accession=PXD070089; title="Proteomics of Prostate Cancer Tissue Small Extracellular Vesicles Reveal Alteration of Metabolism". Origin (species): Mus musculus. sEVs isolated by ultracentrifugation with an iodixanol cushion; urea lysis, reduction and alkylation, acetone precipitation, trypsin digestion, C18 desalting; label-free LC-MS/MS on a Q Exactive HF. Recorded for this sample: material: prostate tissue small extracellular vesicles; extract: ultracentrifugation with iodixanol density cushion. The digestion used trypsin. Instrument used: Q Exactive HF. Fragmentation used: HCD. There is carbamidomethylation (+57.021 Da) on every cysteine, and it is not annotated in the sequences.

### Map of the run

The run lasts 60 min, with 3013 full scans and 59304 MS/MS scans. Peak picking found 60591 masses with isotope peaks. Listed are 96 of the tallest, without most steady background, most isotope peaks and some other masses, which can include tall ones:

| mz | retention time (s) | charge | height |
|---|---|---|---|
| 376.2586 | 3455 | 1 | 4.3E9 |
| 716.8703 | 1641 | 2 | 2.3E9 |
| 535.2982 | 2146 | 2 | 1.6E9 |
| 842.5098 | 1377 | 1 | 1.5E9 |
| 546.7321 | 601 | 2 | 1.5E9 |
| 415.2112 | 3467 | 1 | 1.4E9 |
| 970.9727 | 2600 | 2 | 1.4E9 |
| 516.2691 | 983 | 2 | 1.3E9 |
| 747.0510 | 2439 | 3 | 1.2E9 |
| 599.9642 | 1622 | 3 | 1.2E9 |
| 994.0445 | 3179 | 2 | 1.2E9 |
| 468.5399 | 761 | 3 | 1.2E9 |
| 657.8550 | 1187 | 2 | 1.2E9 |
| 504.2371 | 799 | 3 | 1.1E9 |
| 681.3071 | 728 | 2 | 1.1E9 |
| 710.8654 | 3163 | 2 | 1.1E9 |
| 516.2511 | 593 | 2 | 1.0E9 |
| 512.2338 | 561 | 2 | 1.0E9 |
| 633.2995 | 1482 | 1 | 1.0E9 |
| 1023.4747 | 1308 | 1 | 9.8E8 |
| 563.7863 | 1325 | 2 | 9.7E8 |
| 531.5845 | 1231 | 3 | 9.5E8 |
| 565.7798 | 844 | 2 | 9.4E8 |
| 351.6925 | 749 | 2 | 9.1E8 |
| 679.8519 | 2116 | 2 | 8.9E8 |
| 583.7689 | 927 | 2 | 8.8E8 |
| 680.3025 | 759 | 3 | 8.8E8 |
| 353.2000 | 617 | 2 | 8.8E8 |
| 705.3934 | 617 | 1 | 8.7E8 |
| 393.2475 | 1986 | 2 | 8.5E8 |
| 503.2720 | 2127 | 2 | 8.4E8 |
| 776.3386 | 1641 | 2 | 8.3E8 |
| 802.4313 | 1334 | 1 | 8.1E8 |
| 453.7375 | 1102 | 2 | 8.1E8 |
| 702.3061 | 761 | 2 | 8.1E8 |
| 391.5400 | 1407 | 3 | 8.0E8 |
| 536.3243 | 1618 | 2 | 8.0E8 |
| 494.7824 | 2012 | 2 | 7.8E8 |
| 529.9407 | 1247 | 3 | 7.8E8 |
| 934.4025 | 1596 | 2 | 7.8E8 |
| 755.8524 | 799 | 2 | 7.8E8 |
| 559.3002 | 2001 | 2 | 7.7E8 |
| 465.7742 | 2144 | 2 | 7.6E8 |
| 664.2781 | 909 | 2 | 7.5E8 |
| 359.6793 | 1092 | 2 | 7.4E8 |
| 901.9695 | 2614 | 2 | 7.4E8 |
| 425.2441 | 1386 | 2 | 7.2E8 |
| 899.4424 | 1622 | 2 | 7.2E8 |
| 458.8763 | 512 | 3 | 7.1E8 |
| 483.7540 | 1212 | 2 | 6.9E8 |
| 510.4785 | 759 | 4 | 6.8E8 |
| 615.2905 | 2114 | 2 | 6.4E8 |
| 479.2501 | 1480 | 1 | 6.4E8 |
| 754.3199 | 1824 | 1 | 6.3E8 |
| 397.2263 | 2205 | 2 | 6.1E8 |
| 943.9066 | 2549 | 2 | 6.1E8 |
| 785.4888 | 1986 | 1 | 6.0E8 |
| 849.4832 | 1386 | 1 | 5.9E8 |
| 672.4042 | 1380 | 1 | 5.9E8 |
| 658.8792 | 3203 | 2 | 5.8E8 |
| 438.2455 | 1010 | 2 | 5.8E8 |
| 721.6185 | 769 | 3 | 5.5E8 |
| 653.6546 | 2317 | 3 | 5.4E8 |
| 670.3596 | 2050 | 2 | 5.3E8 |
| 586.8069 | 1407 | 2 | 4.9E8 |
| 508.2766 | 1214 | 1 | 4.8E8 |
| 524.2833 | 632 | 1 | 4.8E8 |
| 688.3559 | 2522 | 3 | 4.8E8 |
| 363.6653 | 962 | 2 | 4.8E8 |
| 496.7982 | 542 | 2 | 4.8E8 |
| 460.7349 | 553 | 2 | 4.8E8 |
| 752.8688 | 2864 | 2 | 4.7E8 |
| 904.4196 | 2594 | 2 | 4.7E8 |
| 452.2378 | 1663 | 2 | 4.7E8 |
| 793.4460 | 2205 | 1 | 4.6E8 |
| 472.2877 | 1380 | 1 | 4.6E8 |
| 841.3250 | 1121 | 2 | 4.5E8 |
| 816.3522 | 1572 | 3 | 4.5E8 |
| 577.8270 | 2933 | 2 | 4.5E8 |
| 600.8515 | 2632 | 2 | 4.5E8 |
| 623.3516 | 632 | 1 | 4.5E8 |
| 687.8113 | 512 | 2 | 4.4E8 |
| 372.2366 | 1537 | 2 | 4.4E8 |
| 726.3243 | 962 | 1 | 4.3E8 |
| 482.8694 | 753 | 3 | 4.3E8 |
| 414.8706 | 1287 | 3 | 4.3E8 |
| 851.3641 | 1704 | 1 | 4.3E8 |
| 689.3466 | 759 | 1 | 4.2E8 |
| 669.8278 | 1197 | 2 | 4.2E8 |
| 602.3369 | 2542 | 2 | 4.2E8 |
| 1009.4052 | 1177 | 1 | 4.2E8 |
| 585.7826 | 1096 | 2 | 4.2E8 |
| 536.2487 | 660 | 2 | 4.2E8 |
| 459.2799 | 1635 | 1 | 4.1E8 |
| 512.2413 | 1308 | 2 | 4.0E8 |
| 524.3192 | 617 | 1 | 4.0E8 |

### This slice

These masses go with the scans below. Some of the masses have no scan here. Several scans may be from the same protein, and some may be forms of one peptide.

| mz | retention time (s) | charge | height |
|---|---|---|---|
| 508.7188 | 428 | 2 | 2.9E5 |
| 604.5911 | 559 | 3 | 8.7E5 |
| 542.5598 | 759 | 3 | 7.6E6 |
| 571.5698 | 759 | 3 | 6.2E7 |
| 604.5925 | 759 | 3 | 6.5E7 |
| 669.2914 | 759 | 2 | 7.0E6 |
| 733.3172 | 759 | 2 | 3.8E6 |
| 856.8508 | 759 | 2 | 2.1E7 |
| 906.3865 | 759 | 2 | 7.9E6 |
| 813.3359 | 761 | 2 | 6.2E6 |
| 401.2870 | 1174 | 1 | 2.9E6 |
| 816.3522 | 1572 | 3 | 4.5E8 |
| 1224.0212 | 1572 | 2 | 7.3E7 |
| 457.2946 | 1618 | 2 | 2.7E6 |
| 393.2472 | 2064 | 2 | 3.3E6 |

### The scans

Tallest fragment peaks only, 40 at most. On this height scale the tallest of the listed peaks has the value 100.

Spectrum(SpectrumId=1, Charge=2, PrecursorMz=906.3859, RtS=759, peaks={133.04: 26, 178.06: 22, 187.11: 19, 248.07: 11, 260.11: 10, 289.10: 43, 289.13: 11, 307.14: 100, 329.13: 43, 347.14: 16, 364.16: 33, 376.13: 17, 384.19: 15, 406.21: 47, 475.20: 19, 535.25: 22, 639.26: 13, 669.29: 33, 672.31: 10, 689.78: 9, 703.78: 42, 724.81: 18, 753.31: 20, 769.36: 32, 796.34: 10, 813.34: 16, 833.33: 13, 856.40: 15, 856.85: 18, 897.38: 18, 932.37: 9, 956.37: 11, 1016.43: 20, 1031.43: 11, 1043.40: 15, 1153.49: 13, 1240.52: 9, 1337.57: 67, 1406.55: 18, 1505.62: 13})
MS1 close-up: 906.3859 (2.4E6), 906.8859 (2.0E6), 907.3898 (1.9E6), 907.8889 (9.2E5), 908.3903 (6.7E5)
Plausible peptides:
  VSCQPSHCSPHEVCK [99%]
Protein: Mucin-2 (Fcgbpl1, E9PVG8)
Fragment ions: y2 at 307.14; y11 at 1337.57; y3 at 406.21; CQ internal at 289.10; b3-H2O at 329.13; b12^2 at 703.78; y11^2 at 669.29; PHE internal at 364.16; y6 at 769.36; imm. C(cam) at 133.04; y4 at 535.25; y8 at 1016.43; b13^2 at 753.31; b2 at 187.11; b4 at 475.20; y12-NH3^2 at 724.81; precursor-H2O^2 at 897.38; b12 at 1406.55; y14^2 at 856.85; SCQ internal at 376.13; y13^2 at 813.34; b3 at 347.14; y7 at 856.40; b9 at 1043.40; b14^2 at 833.33; b13 at 1505.62; y9 at 1153.49; b11^2 at 639.26; y2-H2O at 289.13; b8 at 956.37; SC internal at 248.07; b7 at 796.34; VC internal at 260.11; y5 at 672.31; y10 at 1240.52

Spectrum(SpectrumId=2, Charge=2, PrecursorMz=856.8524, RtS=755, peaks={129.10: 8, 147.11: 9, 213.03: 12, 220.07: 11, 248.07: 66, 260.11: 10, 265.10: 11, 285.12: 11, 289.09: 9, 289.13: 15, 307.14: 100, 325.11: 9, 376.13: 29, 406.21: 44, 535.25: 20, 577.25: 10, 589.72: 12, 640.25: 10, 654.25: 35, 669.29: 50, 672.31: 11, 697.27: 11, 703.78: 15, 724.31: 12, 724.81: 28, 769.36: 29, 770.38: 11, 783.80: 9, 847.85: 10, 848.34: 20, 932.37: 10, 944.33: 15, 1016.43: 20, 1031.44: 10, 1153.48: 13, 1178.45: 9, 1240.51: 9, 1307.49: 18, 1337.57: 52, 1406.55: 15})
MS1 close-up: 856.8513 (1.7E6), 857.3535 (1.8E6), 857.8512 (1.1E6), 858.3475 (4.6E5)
Relative to scan 1, the neutral mass is about 99.07 Da lighter. The two peak together, so the shorter may have broken off the longer in the ion source. The peaks in common include that scan's y4, y5, y6, y8, y9, y10, y11 and y11^2. Moved by the same mass, divided by the ion's charge: that scan's b3 to 248.07 (b2 here), b4 to 376.13 (b3 here), b7 to 697.27 (b6 here), b9 to 944.33 (b8 here), b11^2 to 589.72 (b10^2 here).
Plausible peptides:
  SCQPSHCSPHEVCK [99%]
Protein: Mucin-2 (Fcgbpl1, E9PVG8)
Fragment ions: y2 at 307.14; b2 at 248.07; y11 at 1337.57; y11^2 at 669.29; y3 at 406.21; b11^2 at 654.25; y6 at 769.36; b3 at 376.13; y12-NH3^2 at 724.81; y8 at 1016.43; y4 at 535.25; precursor-H2O^2+i at 848.34; b11 at 1307.49; b12 at 1406.55; b12^2 at 703.78; y2-H2O at 289.13; b8 at 944.33; y9 at 1153.48; y12-H2O^2 at 724.31; b10^2 at 589.72; b6 at 697.27; a2 at 220.07; y5 at 672.31; y9^2 at 577.25; VC internal at 260.11; precursor-H2O^2 at 847.85; b10 at 1178.45; CQ internal at 289.09; y10 at 1240.51; b13^2 at 783.80; y1 at 147.11; y1-H2O at 129.10

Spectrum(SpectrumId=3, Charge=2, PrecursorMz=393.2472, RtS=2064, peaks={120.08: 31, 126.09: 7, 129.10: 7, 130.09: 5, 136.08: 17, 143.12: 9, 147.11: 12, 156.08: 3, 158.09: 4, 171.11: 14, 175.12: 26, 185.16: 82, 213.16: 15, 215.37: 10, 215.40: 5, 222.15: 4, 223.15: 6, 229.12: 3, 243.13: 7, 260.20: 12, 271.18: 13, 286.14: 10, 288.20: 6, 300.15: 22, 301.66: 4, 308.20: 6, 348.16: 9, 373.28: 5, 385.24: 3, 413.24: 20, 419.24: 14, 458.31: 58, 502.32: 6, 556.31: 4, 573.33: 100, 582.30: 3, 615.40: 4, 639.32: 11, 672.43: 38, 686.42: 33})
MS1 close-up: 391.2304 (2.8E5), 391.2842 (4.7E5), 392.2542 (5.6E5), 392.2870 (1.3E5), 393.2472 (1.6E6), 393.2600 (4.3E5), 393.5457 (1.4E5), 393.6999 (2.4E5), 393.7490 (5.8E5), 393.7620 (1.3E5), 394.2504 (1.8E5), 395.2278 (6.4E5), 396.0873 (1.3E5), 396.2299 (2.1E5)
Plausible peptides:
  VLDGILR [98%]
Protein: Mucin-2 (Fcgbpl1, E9PVG8)
Fragment ions: y5 at 573.33; a2 at 185.16; y4 at 458.31; y6 at 686.42; y1 at 175.12; b2 at 213.16; GI internal at 171.11; y2-NH3 at 271.18; LDG internal at 286.14; GI-CO internal at 143.12; y2 at 288.20; y5-NH3 at 556.31; y1-NH3 at 158.09; LD internal at 229.12

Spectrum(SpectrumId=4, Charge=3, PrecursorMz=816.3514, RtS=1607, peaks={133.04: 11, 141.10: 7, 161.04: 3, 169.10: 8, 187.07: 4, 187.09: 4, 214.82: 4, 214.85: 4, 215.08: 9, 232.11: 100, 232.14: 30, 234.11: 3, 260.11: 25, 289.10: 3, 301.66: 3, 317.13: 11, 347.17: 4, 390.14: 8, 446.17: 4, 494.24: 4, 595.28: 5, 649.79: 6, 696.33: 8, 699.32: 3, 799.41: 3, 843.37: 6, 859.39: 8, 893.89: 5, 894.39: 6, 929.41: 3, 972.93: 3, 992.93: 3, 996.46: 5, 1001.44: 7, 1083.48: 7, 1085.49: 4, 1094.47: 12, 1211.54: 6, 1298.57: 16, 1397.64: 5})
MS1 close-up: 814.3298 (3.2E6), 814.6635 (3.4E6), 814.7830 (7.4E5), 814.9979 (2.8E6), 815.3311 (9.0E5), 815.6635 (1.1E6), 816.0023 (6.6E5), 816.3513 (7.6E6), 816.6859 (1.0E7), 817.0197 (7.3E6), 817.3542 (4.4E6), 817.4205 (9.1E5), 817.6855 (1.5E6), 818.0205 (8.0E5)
Plausible peptides:
  CVGEGSATCQVSGASHYTTFDGR [99%]
Protein: Mucin-2 (Fcgbpl1, E9PVG8)
Fragment ions: a2 at 232.11; y2 at 232.14; b2 at 260.11; y12 at 1298.57; y21^2 at 1094.47; b3 at 317.13; a1 at 133.04; y6 at 696.33; y7 at 859.39; TCQ internal at 390.14; y9 at 1083.48; y19^2 at 1001.44; y15^2 at 843.37; y16^2+i at 894.39; y11 at 1211.54; y12^2 at 649.79; y5 at 595.28; y13 at 1397.64; y16^2 at 893.89; y8 at 996.46; y3 at 347.17; b4 at 446.17; GE internal at 187.07; y4 at 494.24; CQ internal at 289.10; y18^2 at 972.93; y13^2 at 699.32; y17^2 at 929.41; y19-NH3^2 at 992.93

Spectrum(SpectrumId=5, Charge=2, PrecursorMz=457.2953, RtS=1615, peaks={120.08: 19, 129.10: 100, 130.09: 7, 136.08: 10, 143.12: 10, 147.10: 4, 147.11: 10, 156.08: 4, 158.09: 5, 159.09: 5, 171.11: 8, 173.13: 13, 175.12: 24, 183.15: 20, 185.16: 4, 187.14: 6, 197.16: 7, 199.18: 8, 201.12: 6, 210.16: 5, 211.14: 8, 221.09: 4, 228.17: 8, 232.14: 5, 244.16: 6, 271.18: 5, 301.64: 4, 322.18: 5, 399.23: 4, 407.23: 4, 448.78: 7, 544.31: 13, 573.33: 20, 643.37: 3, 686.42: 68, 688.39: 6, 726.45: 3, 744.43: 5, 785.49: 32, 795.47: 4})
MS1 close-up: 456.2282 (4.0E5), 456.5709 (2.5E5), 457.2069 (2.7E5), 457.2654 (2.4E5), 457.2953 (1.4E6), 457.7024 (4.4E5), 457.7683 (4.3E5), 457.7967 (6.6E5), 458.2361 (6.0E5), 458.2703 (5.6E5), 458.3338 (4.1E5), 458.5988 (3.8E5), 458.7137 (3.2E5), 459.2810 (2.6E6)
Relative to scan 3, the neutral mass is about 128.10 Da heavier. The peaks in common include that scan's y1, y5 and y6.
Plausible peptides:
  KVLDGILR [99%]
Protein: Mucin-2 (Fcgbpl1, E9PVG8)
Fragment ions: y6 at 686.42; y7 at 785.49; y1 at 175.12; y5 at 573.33; b2 at 228.17; b2-NH3 at 211.14; precursor-NH3^2 at 448.78; b2-H2O at 210.16; y2-NH3 at 271.18; y1-NH3 at 158.09; LDGI internal at 399.23

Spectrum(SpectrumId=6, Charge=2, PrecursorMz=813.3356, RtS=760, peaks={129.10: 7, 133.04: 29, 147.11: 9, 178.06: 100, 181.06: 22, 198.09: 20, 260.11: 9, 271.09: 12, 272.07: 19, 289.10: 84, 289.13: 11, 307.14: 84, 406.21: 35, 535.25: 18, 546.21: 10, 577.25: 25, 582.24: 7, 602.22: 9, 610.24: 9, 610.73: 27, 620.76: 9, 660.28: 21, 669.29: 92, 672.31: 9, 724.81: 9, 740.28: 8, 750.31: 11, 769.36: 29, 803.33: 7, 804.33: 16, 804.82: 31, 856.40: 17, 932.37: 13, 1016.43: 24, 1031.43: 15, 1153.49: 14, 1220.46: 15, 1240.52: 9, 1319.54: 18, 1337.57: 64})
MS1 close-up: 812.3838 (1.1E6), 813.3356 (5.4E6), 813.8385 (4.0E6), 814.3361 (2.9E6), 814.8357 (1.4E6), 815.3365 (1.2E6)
Relative to scan 2, the neutral mass is about 87.03 Da lighter. Recurring here: scan 2's y5, y6, y8, y9, y9^2, y10, y11 and y11^2. Shifted by that mass, divided by the ion's charge: that scan's b3 to 289.10 (b2 here), b6 to 610.24 (b5 here), b10^2 to 546.21 (b9^2 here), b11 to 1220.46 (b10 here), b11^2 to 610.73 (b10^2 here).
Plausible peptides:
  CQPSHCSPHEVCK [99%]
Protein: Mucin-2 (Fcgbpl1, E9PVG8)
Fragment ions: y11^2 at 669.29; y2 at 307.14; b2 at 289.10; y11 at 1337.57; y3 at 406.21; precursor-NH3^2 at 804.82; a1 at 133.04; y6 at 769.36; b10^2 at 610.73; y9^2 at 577.25; y8 at 1016.43; b2-NH3 at 272.07; b11 at 1319.54; y4 at 535.25; y7 at 856.40; precursor-H2O^2 at 804.33; b10 at 1220.46; y9 at 1153.49; b2-H2O at 271.09; y2-H2O at 289.13; b9^2 at 546.21; y5 at 672.31; y12-NH3^2 at 724.81; y1 at 147.11; y10^2 at 620.76; VC internal at 260.11; b5 at 610.24; b10-NH3^2 at 602.22; y10 at 1240.52; b12^2 at 740.28; a5 at 582.24; y1-H2O at 129.10

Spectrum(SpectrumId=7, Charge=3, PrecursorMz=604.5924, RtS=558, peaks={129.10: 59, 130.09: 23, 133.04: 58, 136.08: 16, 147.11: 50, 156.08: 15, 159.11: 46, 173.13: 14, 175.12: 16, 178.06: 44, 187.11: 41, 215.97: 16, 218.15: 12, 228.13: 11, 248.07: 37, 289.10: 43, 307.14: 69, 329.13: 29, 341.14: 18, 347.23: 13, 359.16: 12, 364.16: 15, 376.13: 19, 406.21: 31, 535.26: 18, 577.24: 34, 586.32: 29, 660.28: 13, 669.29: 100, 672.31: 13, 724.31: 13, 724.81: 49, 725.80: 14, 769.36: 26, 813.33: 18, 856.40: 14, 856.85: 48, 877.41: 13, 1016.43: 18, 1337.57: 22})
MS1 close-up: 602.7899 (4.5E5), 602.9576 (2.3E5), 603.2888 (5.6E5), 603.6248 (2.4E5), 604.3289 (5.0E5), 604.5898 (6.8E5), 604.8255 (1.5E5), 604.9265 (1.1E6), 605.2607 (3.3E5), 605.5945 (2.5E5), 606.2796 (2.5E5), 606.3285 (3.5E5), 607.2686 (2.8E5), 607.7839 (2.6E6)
Same neutral mass as scan 1, in a different charge state, but 3 min earlier. Shared peaks include that scan's y5, y6, y7, y8, y11, y11^2, y13^2 and y14^2.
Plausible peptides:
  VSCQPSHCSPHEVCK [99%]
Protein: Mucin-2 (Fcgbpl1, E9PVG8)
Fragment ions: y11^2 at 669.29; y2 at 307.14; y1-H2O at 129.10; imm. C(cam) at 133.04; y1 at 147.11; y12-NH3^2 at 724.81; y14^2 at 856.85; a2 at 159.11; CQ internal at 289.10; b2 at 187.11; SC internal at 248.07; y9^2 at 577.24; y3 at 406.21; b3-H2O at 329.13; y6 at 769.36; y1-NH3 at 130.09; y11 at 1337.57; SCQ internal at 376.13; y8 at 1016.43; y4 at 535.26; y13^2 at 813.33; PHE internal at 364.16; y7 at 856.40; y12-H2O^2 at 724.31; y5 at 672.31; y11-H2O^2 at 660.28

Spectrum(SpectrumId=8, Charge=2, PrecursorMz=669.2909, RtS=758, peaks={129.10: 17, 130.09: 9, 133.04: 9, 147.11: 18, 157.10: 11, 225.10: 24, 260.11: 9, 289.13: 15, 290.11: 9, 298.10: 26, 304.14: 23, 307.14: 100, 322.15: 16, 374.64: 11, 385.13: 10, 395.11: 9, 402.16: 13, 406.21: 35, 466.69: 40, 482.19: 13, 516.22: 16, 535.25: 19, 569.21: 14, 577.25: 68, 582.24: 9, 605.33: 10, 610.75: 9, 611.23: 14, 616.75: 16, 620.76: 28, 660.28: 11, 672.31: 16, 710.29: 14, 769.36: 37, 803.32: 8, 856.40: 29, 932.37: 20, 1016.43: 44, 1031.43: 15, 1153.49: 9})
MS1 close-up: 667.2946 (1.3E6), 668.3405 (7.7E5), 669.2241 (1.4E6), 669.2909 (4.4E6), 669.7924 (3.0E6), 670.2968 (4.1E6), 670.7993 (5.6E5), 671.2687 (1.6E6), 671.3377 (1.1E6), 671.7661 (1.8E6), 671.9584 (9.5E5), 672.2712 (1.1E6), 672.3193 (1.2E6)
Against scan 6, the neutral mass is about 288.09 Da lighter. Recurring here: that scan's y4, y5, y6, y7, y8, y9, y9^2 and y10^2. Shifted by that mass, divided by the ion's charge: scan 6's b5 to 322.15 (b3 here), b9^2 to 402.16 (b7^2 here), b10 to 932.37 (b8 here), b10^2 to 466.69 (b8^2 here), b11 to 1031.43 (b9 here).
Plausible peptides:
  PSHCSPHEVCK [99%]
Protein: Mucin-2 (Fcgbpl1, E9PVG8)
Fragment ions: y2 at 307.14; y9^2 at 577.25; y8 at 1016.43; b8^2 at 466.69; y6 at 769.36; y3 at 406.21; y7 at 856.40; y10^2 at 620.76; HC internal at 298.10; SH internal at 225.10; b3-H2O at 304.14; b8 at 932.37; y4 at 535.25; y1 at 147.11; y1-H2O at 129.10; b9^2 at 516.22; y5 at 672.31; b3 at 322.15; y2-H2O at 289.13; b9 at 1031.43; b5 at 569.21; b7^2 at 402.16; precursor-H2O^2 at 660.28; a2 at 157.10; SHC internal at 385.13; y1-NH3 at 130.09; VC internal at 260.11; imm. C(cam) at 133.04; y9 at 1153.49; y2-NH3 at 290.11; b7 at 803.32

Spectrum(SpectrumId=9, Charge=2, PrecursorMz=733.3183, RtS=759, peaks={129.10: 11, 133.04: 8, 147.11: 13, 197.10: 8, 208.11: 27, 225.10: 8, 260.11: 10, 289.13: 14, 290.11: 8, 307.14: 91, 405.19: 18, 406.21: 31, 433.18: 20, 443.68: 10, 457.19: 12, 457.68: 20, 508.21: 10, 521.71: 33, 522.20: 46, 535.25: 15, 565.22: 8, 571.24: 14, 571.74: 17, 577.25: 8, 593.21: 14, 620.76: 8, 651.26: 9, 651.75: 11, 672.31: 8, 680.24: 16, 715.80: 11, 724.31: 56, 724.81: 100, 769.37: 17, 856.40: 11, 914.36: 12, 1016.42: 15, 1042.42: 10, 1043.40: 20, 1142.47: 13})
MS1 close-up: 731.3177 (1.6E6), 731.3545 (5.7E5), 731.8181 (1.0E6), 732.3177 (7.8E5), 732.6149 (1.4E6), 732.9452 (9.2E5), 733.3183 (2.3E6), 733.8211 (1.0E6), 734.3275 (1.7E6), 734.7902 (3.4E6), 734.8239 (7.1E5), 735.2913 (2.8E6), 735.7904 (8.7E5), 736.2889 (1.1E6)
Compared with scan 8, the neutral mass is about 128.05 Da heavier. The two peak together, so the shorter may have broken off the longer in the ion source. Recurring here: scan 8's y3, y4, y5, y6, y7, y8, y9^2 and y10^2.
Plausible peptides:
  QPSHCSPHEVCK [99%]
Protein: Mucin-2 (Fcgbpl1, E9PVG8)
Fragment ions: precursor-NH3^2 at 724.81; y2 at 307.14; precursor-H2O^2 at 724.31; b9-NH3^2 at 522.20; b9-H2O^2 at 521.71; y3 at 406.21; b2-H2O at 208.11; b8-NH3^2 at 457.68; b9-NH3 at 1043.40; b4-NH3 at 433.18; b10-NH3^2 at 571.74; y6 at 769.37; b6-NH3 at 680.24; y8 at 1016.42; y4 at 535.25; y2-H2O at 289.13; b10-H2O^2 at 571.24; b5-NH3 at 593.21; y1 at 147.11; b10-NH3 at 1142.47; b8-H2O^2 at 457.19; b8-NH3 at 914.36; y1-H2O at 129.10; b11-NH3^2 at 651.75; y7 at 856.40; b9-H2O at 1042.42; VC internal at 260.11; b11-H2O^2 at 651.26; y9^2 at 577.25; y2-NH3 at 290.11; SH-CO internal at 197.10; y10^2 at 620.76; imm. C(cam) at 133.04; y5 at 672.31; SH internal at 225.10

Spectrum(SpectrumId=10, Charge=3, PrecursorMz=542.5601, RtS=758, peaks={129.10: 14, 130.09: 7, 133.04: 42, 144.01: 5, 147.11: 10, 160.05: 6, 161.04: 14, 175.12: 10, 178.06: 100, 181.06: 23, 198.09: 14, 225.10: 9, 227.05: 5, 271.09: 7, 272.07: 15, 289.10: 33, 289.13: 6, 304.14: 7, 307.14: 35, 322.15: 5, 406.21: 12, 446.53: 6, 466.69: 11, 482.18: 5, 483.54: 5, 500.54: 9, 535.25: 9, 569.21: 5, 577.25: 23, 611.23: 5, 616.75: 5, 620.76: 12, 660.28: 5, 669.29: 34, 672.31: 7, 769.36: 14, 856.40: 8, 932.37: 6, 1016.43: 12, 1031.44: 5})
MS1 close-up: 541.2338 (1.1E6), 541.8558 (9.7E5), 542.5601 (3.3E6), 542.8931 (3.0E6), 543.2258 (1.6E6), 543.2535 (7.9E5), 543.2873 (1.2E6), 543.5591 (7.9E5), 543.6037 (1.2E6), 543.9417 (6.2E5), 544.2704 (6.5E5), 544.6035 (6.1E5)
Same neutral mass as scan 6, at another charge and at about the same time. Shared peaks include scan 6's y4, y5, y6, y7, y8, y9^2, y10^2 and y11^2.
Plausible peptides:
  CQPSHCSPHEVCK [99%]
Protein: Mucin-2 (Fcgbpl1, E9PVG8)
Fragment ions: a1 at 133.04; y2 at 307.14; y11^2 at 669.29; b2 at 289.10; y9^2 at 577.25; b2-NH3 at 272.07; y6 at 769.36; y1-H2O at 129.10; y8 at 1016.43; y10^2 at 620.76; y3 at 406.21; y1 at 147.11; y4 at 535.25; SH internal at 225.10; y7 at 856.40; b2-H2O at 271.09; y1-NH3 at 130.09; PSH-H2O internal at 304.14; y5 at 672.31; y2-H2O at 289.13; y11^3 at 446.53; PSH internal at 322.15; y11-H2O^2 at 660.28; PSHC internal at 482.18; PSHCS internal at 569.21

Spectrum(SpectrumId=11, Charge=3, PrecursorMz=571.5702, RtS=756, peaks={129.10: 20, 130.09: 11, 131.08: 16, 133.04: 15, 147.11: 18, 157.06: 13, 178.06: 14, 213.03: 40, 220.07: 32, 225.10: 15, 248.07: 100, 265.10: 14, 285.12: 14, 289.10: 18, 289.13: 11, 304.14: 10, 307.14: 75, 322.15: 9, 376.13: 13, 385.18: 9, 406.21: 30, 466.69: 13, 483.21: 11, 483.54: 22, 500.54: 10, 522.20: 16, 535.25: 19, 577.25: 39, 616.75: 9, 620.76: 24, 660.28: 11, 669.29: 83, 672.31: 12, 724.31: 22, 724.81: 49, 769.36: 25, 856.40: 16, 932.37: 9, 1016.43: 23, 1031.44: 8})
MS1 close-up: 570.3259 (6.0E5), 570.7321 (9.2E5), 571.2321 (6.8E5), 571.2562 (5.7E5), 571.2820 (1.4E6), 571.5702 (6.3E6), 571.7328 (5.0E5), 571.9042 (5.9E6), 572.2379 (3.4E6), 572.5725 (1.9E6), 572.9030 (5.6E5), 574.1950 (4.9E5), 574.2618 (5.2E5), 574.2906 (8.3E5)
Same neutral mass as scan 2, at another charge and at about the same time. Shared peaks include scan 2's y2, y3, y4, y5, y6, y8, y9^2 and y11^2.
Plausible peptides:
  SCQPSHCSPHEVCK [99%]
Protein: Mucin-2 (Fcgbpl1, E9PVG8)
Fragment ions: b2 at 248.07; y11^2 at 669.29; y2 at 307.14; y12-NH3^2 at 724.81; y9^2 at 577.25; a2 at 220.07; y3 at 406.21; y6 at 769.36; y10^2 at 620.76; y8 at 1016.43; y12-H2O^2 at 724.31; y1-H2O at 129.10; y4 at 535.25; CQ internal at 289.10; y1 at 147.11; y7 at 856.40; SH internal at 225.10; imm. C(cam) at 133.04; b3 at 376.13; y5 at 672.31; y11-H2O^2 at 660.28; y2-H2O at 289.13; y1-NH3 at 130.09; PSH-H2O internal at 304.14; y6^2 at 385.18; PSH internal at 322.15

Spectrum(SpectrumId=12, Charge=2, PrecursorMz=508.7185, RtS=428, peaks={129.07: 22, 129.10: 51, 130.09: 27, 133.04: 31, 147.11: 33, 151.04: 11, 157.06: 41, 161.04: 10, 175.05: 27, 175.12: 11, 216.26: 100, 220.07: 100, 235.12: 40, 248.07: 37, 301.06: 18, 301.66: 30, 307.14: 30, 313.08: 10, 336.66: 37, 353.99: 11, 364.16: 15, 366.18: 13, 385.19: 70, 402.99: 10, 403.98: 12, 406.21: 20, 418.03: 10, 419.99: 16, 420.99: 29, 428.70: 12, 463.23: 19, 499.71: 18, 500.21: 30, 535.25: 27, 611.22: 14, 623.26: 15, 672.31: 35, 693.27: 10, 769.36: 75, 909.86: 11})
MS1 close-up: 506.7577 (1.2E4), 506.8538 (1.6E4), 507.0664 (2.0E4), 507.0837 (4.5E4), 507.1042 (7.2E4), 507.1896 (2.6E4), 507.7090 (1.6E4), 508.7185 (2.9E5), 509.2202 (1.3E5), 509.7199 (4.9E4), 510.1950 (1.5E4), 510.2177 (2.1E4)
Compared with scan 8, the neutral mass is about 321.14 Da lighter. The peaks in common include scan 8's y1, y2, y3, y4, y5 and y6. Shifted by that mass: scan 8's b5 to 248.07 (b2 here), b8 to 611.22 (b5 here).
Plausible peptides:
  CSPHEVCK [99%]
Protein: Mucin-2 (Fcgbpl1, E9PVG8)
Fragment ions: a2 at 220.07; y6 at 769.36; y6^2 at 385.19; y1-H2O at 129.10; PH internal at 235.12; b2 at 248.07; y5^2 at 336.66; y5 at 672.31; y1 at 147.11; a1 at 133.04; precursor-NH3^2 at 500.21; y2 at 307.14; y4 at 535.25; y1-NH3 at 130.09; y3 at 406.21; PHEV internal at 463.23; precursor-H2O^2 at 499.71; PHEVC internal at 623.26; PHE internal at 364.16; b5 at 611.22; y7^2 at 428.70

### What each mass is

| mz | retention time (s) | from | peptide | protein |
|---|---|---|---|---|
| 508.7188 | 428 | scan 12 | CSPHEVCK | Fcgbpl1 |
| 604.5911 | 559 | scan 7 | VSCQPSHCSPHEVCK | Fcgbpl1 |
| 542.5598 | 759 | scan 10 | CQPSHCSPHEVCK | Fcgbpl1 |
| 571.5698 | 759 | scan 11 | SCQPSHCSPHEVCK | Fcgbpl1 |
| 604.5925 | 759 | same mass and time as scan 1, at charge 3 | VSCQPSHCSPHEVCK | Fcgbpl1 |
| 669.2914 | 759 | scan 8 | PSHCSPHEVCK | Fcgbpl1 |
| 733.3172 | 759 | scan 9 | QPSHCSPHEVCK | Fcgbpl1 |
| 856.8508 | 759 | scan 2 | SCQPSHCSPHEVCK | Fcgbpl1 |
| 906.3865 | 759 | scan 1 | VSCQPSHCSPHEVCK | Fcgbpl1 |
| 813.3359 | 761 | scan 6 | CQPSHCSPHEVCK | Fcgbpl1 |
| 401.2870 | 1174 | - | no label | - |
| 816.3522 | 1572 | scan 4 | CVGEGSATCQVSGASHYTTFDGR | Fcgbpl1 |
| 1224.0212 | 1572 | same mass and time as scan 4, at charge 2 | CVGEGSATCQVSGASHYTTFDGR | Fcgbpl1 |
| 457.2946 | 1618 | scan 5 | KVLDGILR | Fcgbpl1 |
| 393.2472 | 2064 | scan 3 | VLDGILR | Fcgbpl1 |

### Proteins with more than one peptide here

- Scans 1, 2, 3, 4, 5, 6, 7, 8, 9, 10, 11 and 12: 9 peptides of Mucin-2 (Fcgbpl1, E9PVG8). These scans cover residues 804-848 of its 2581 residues.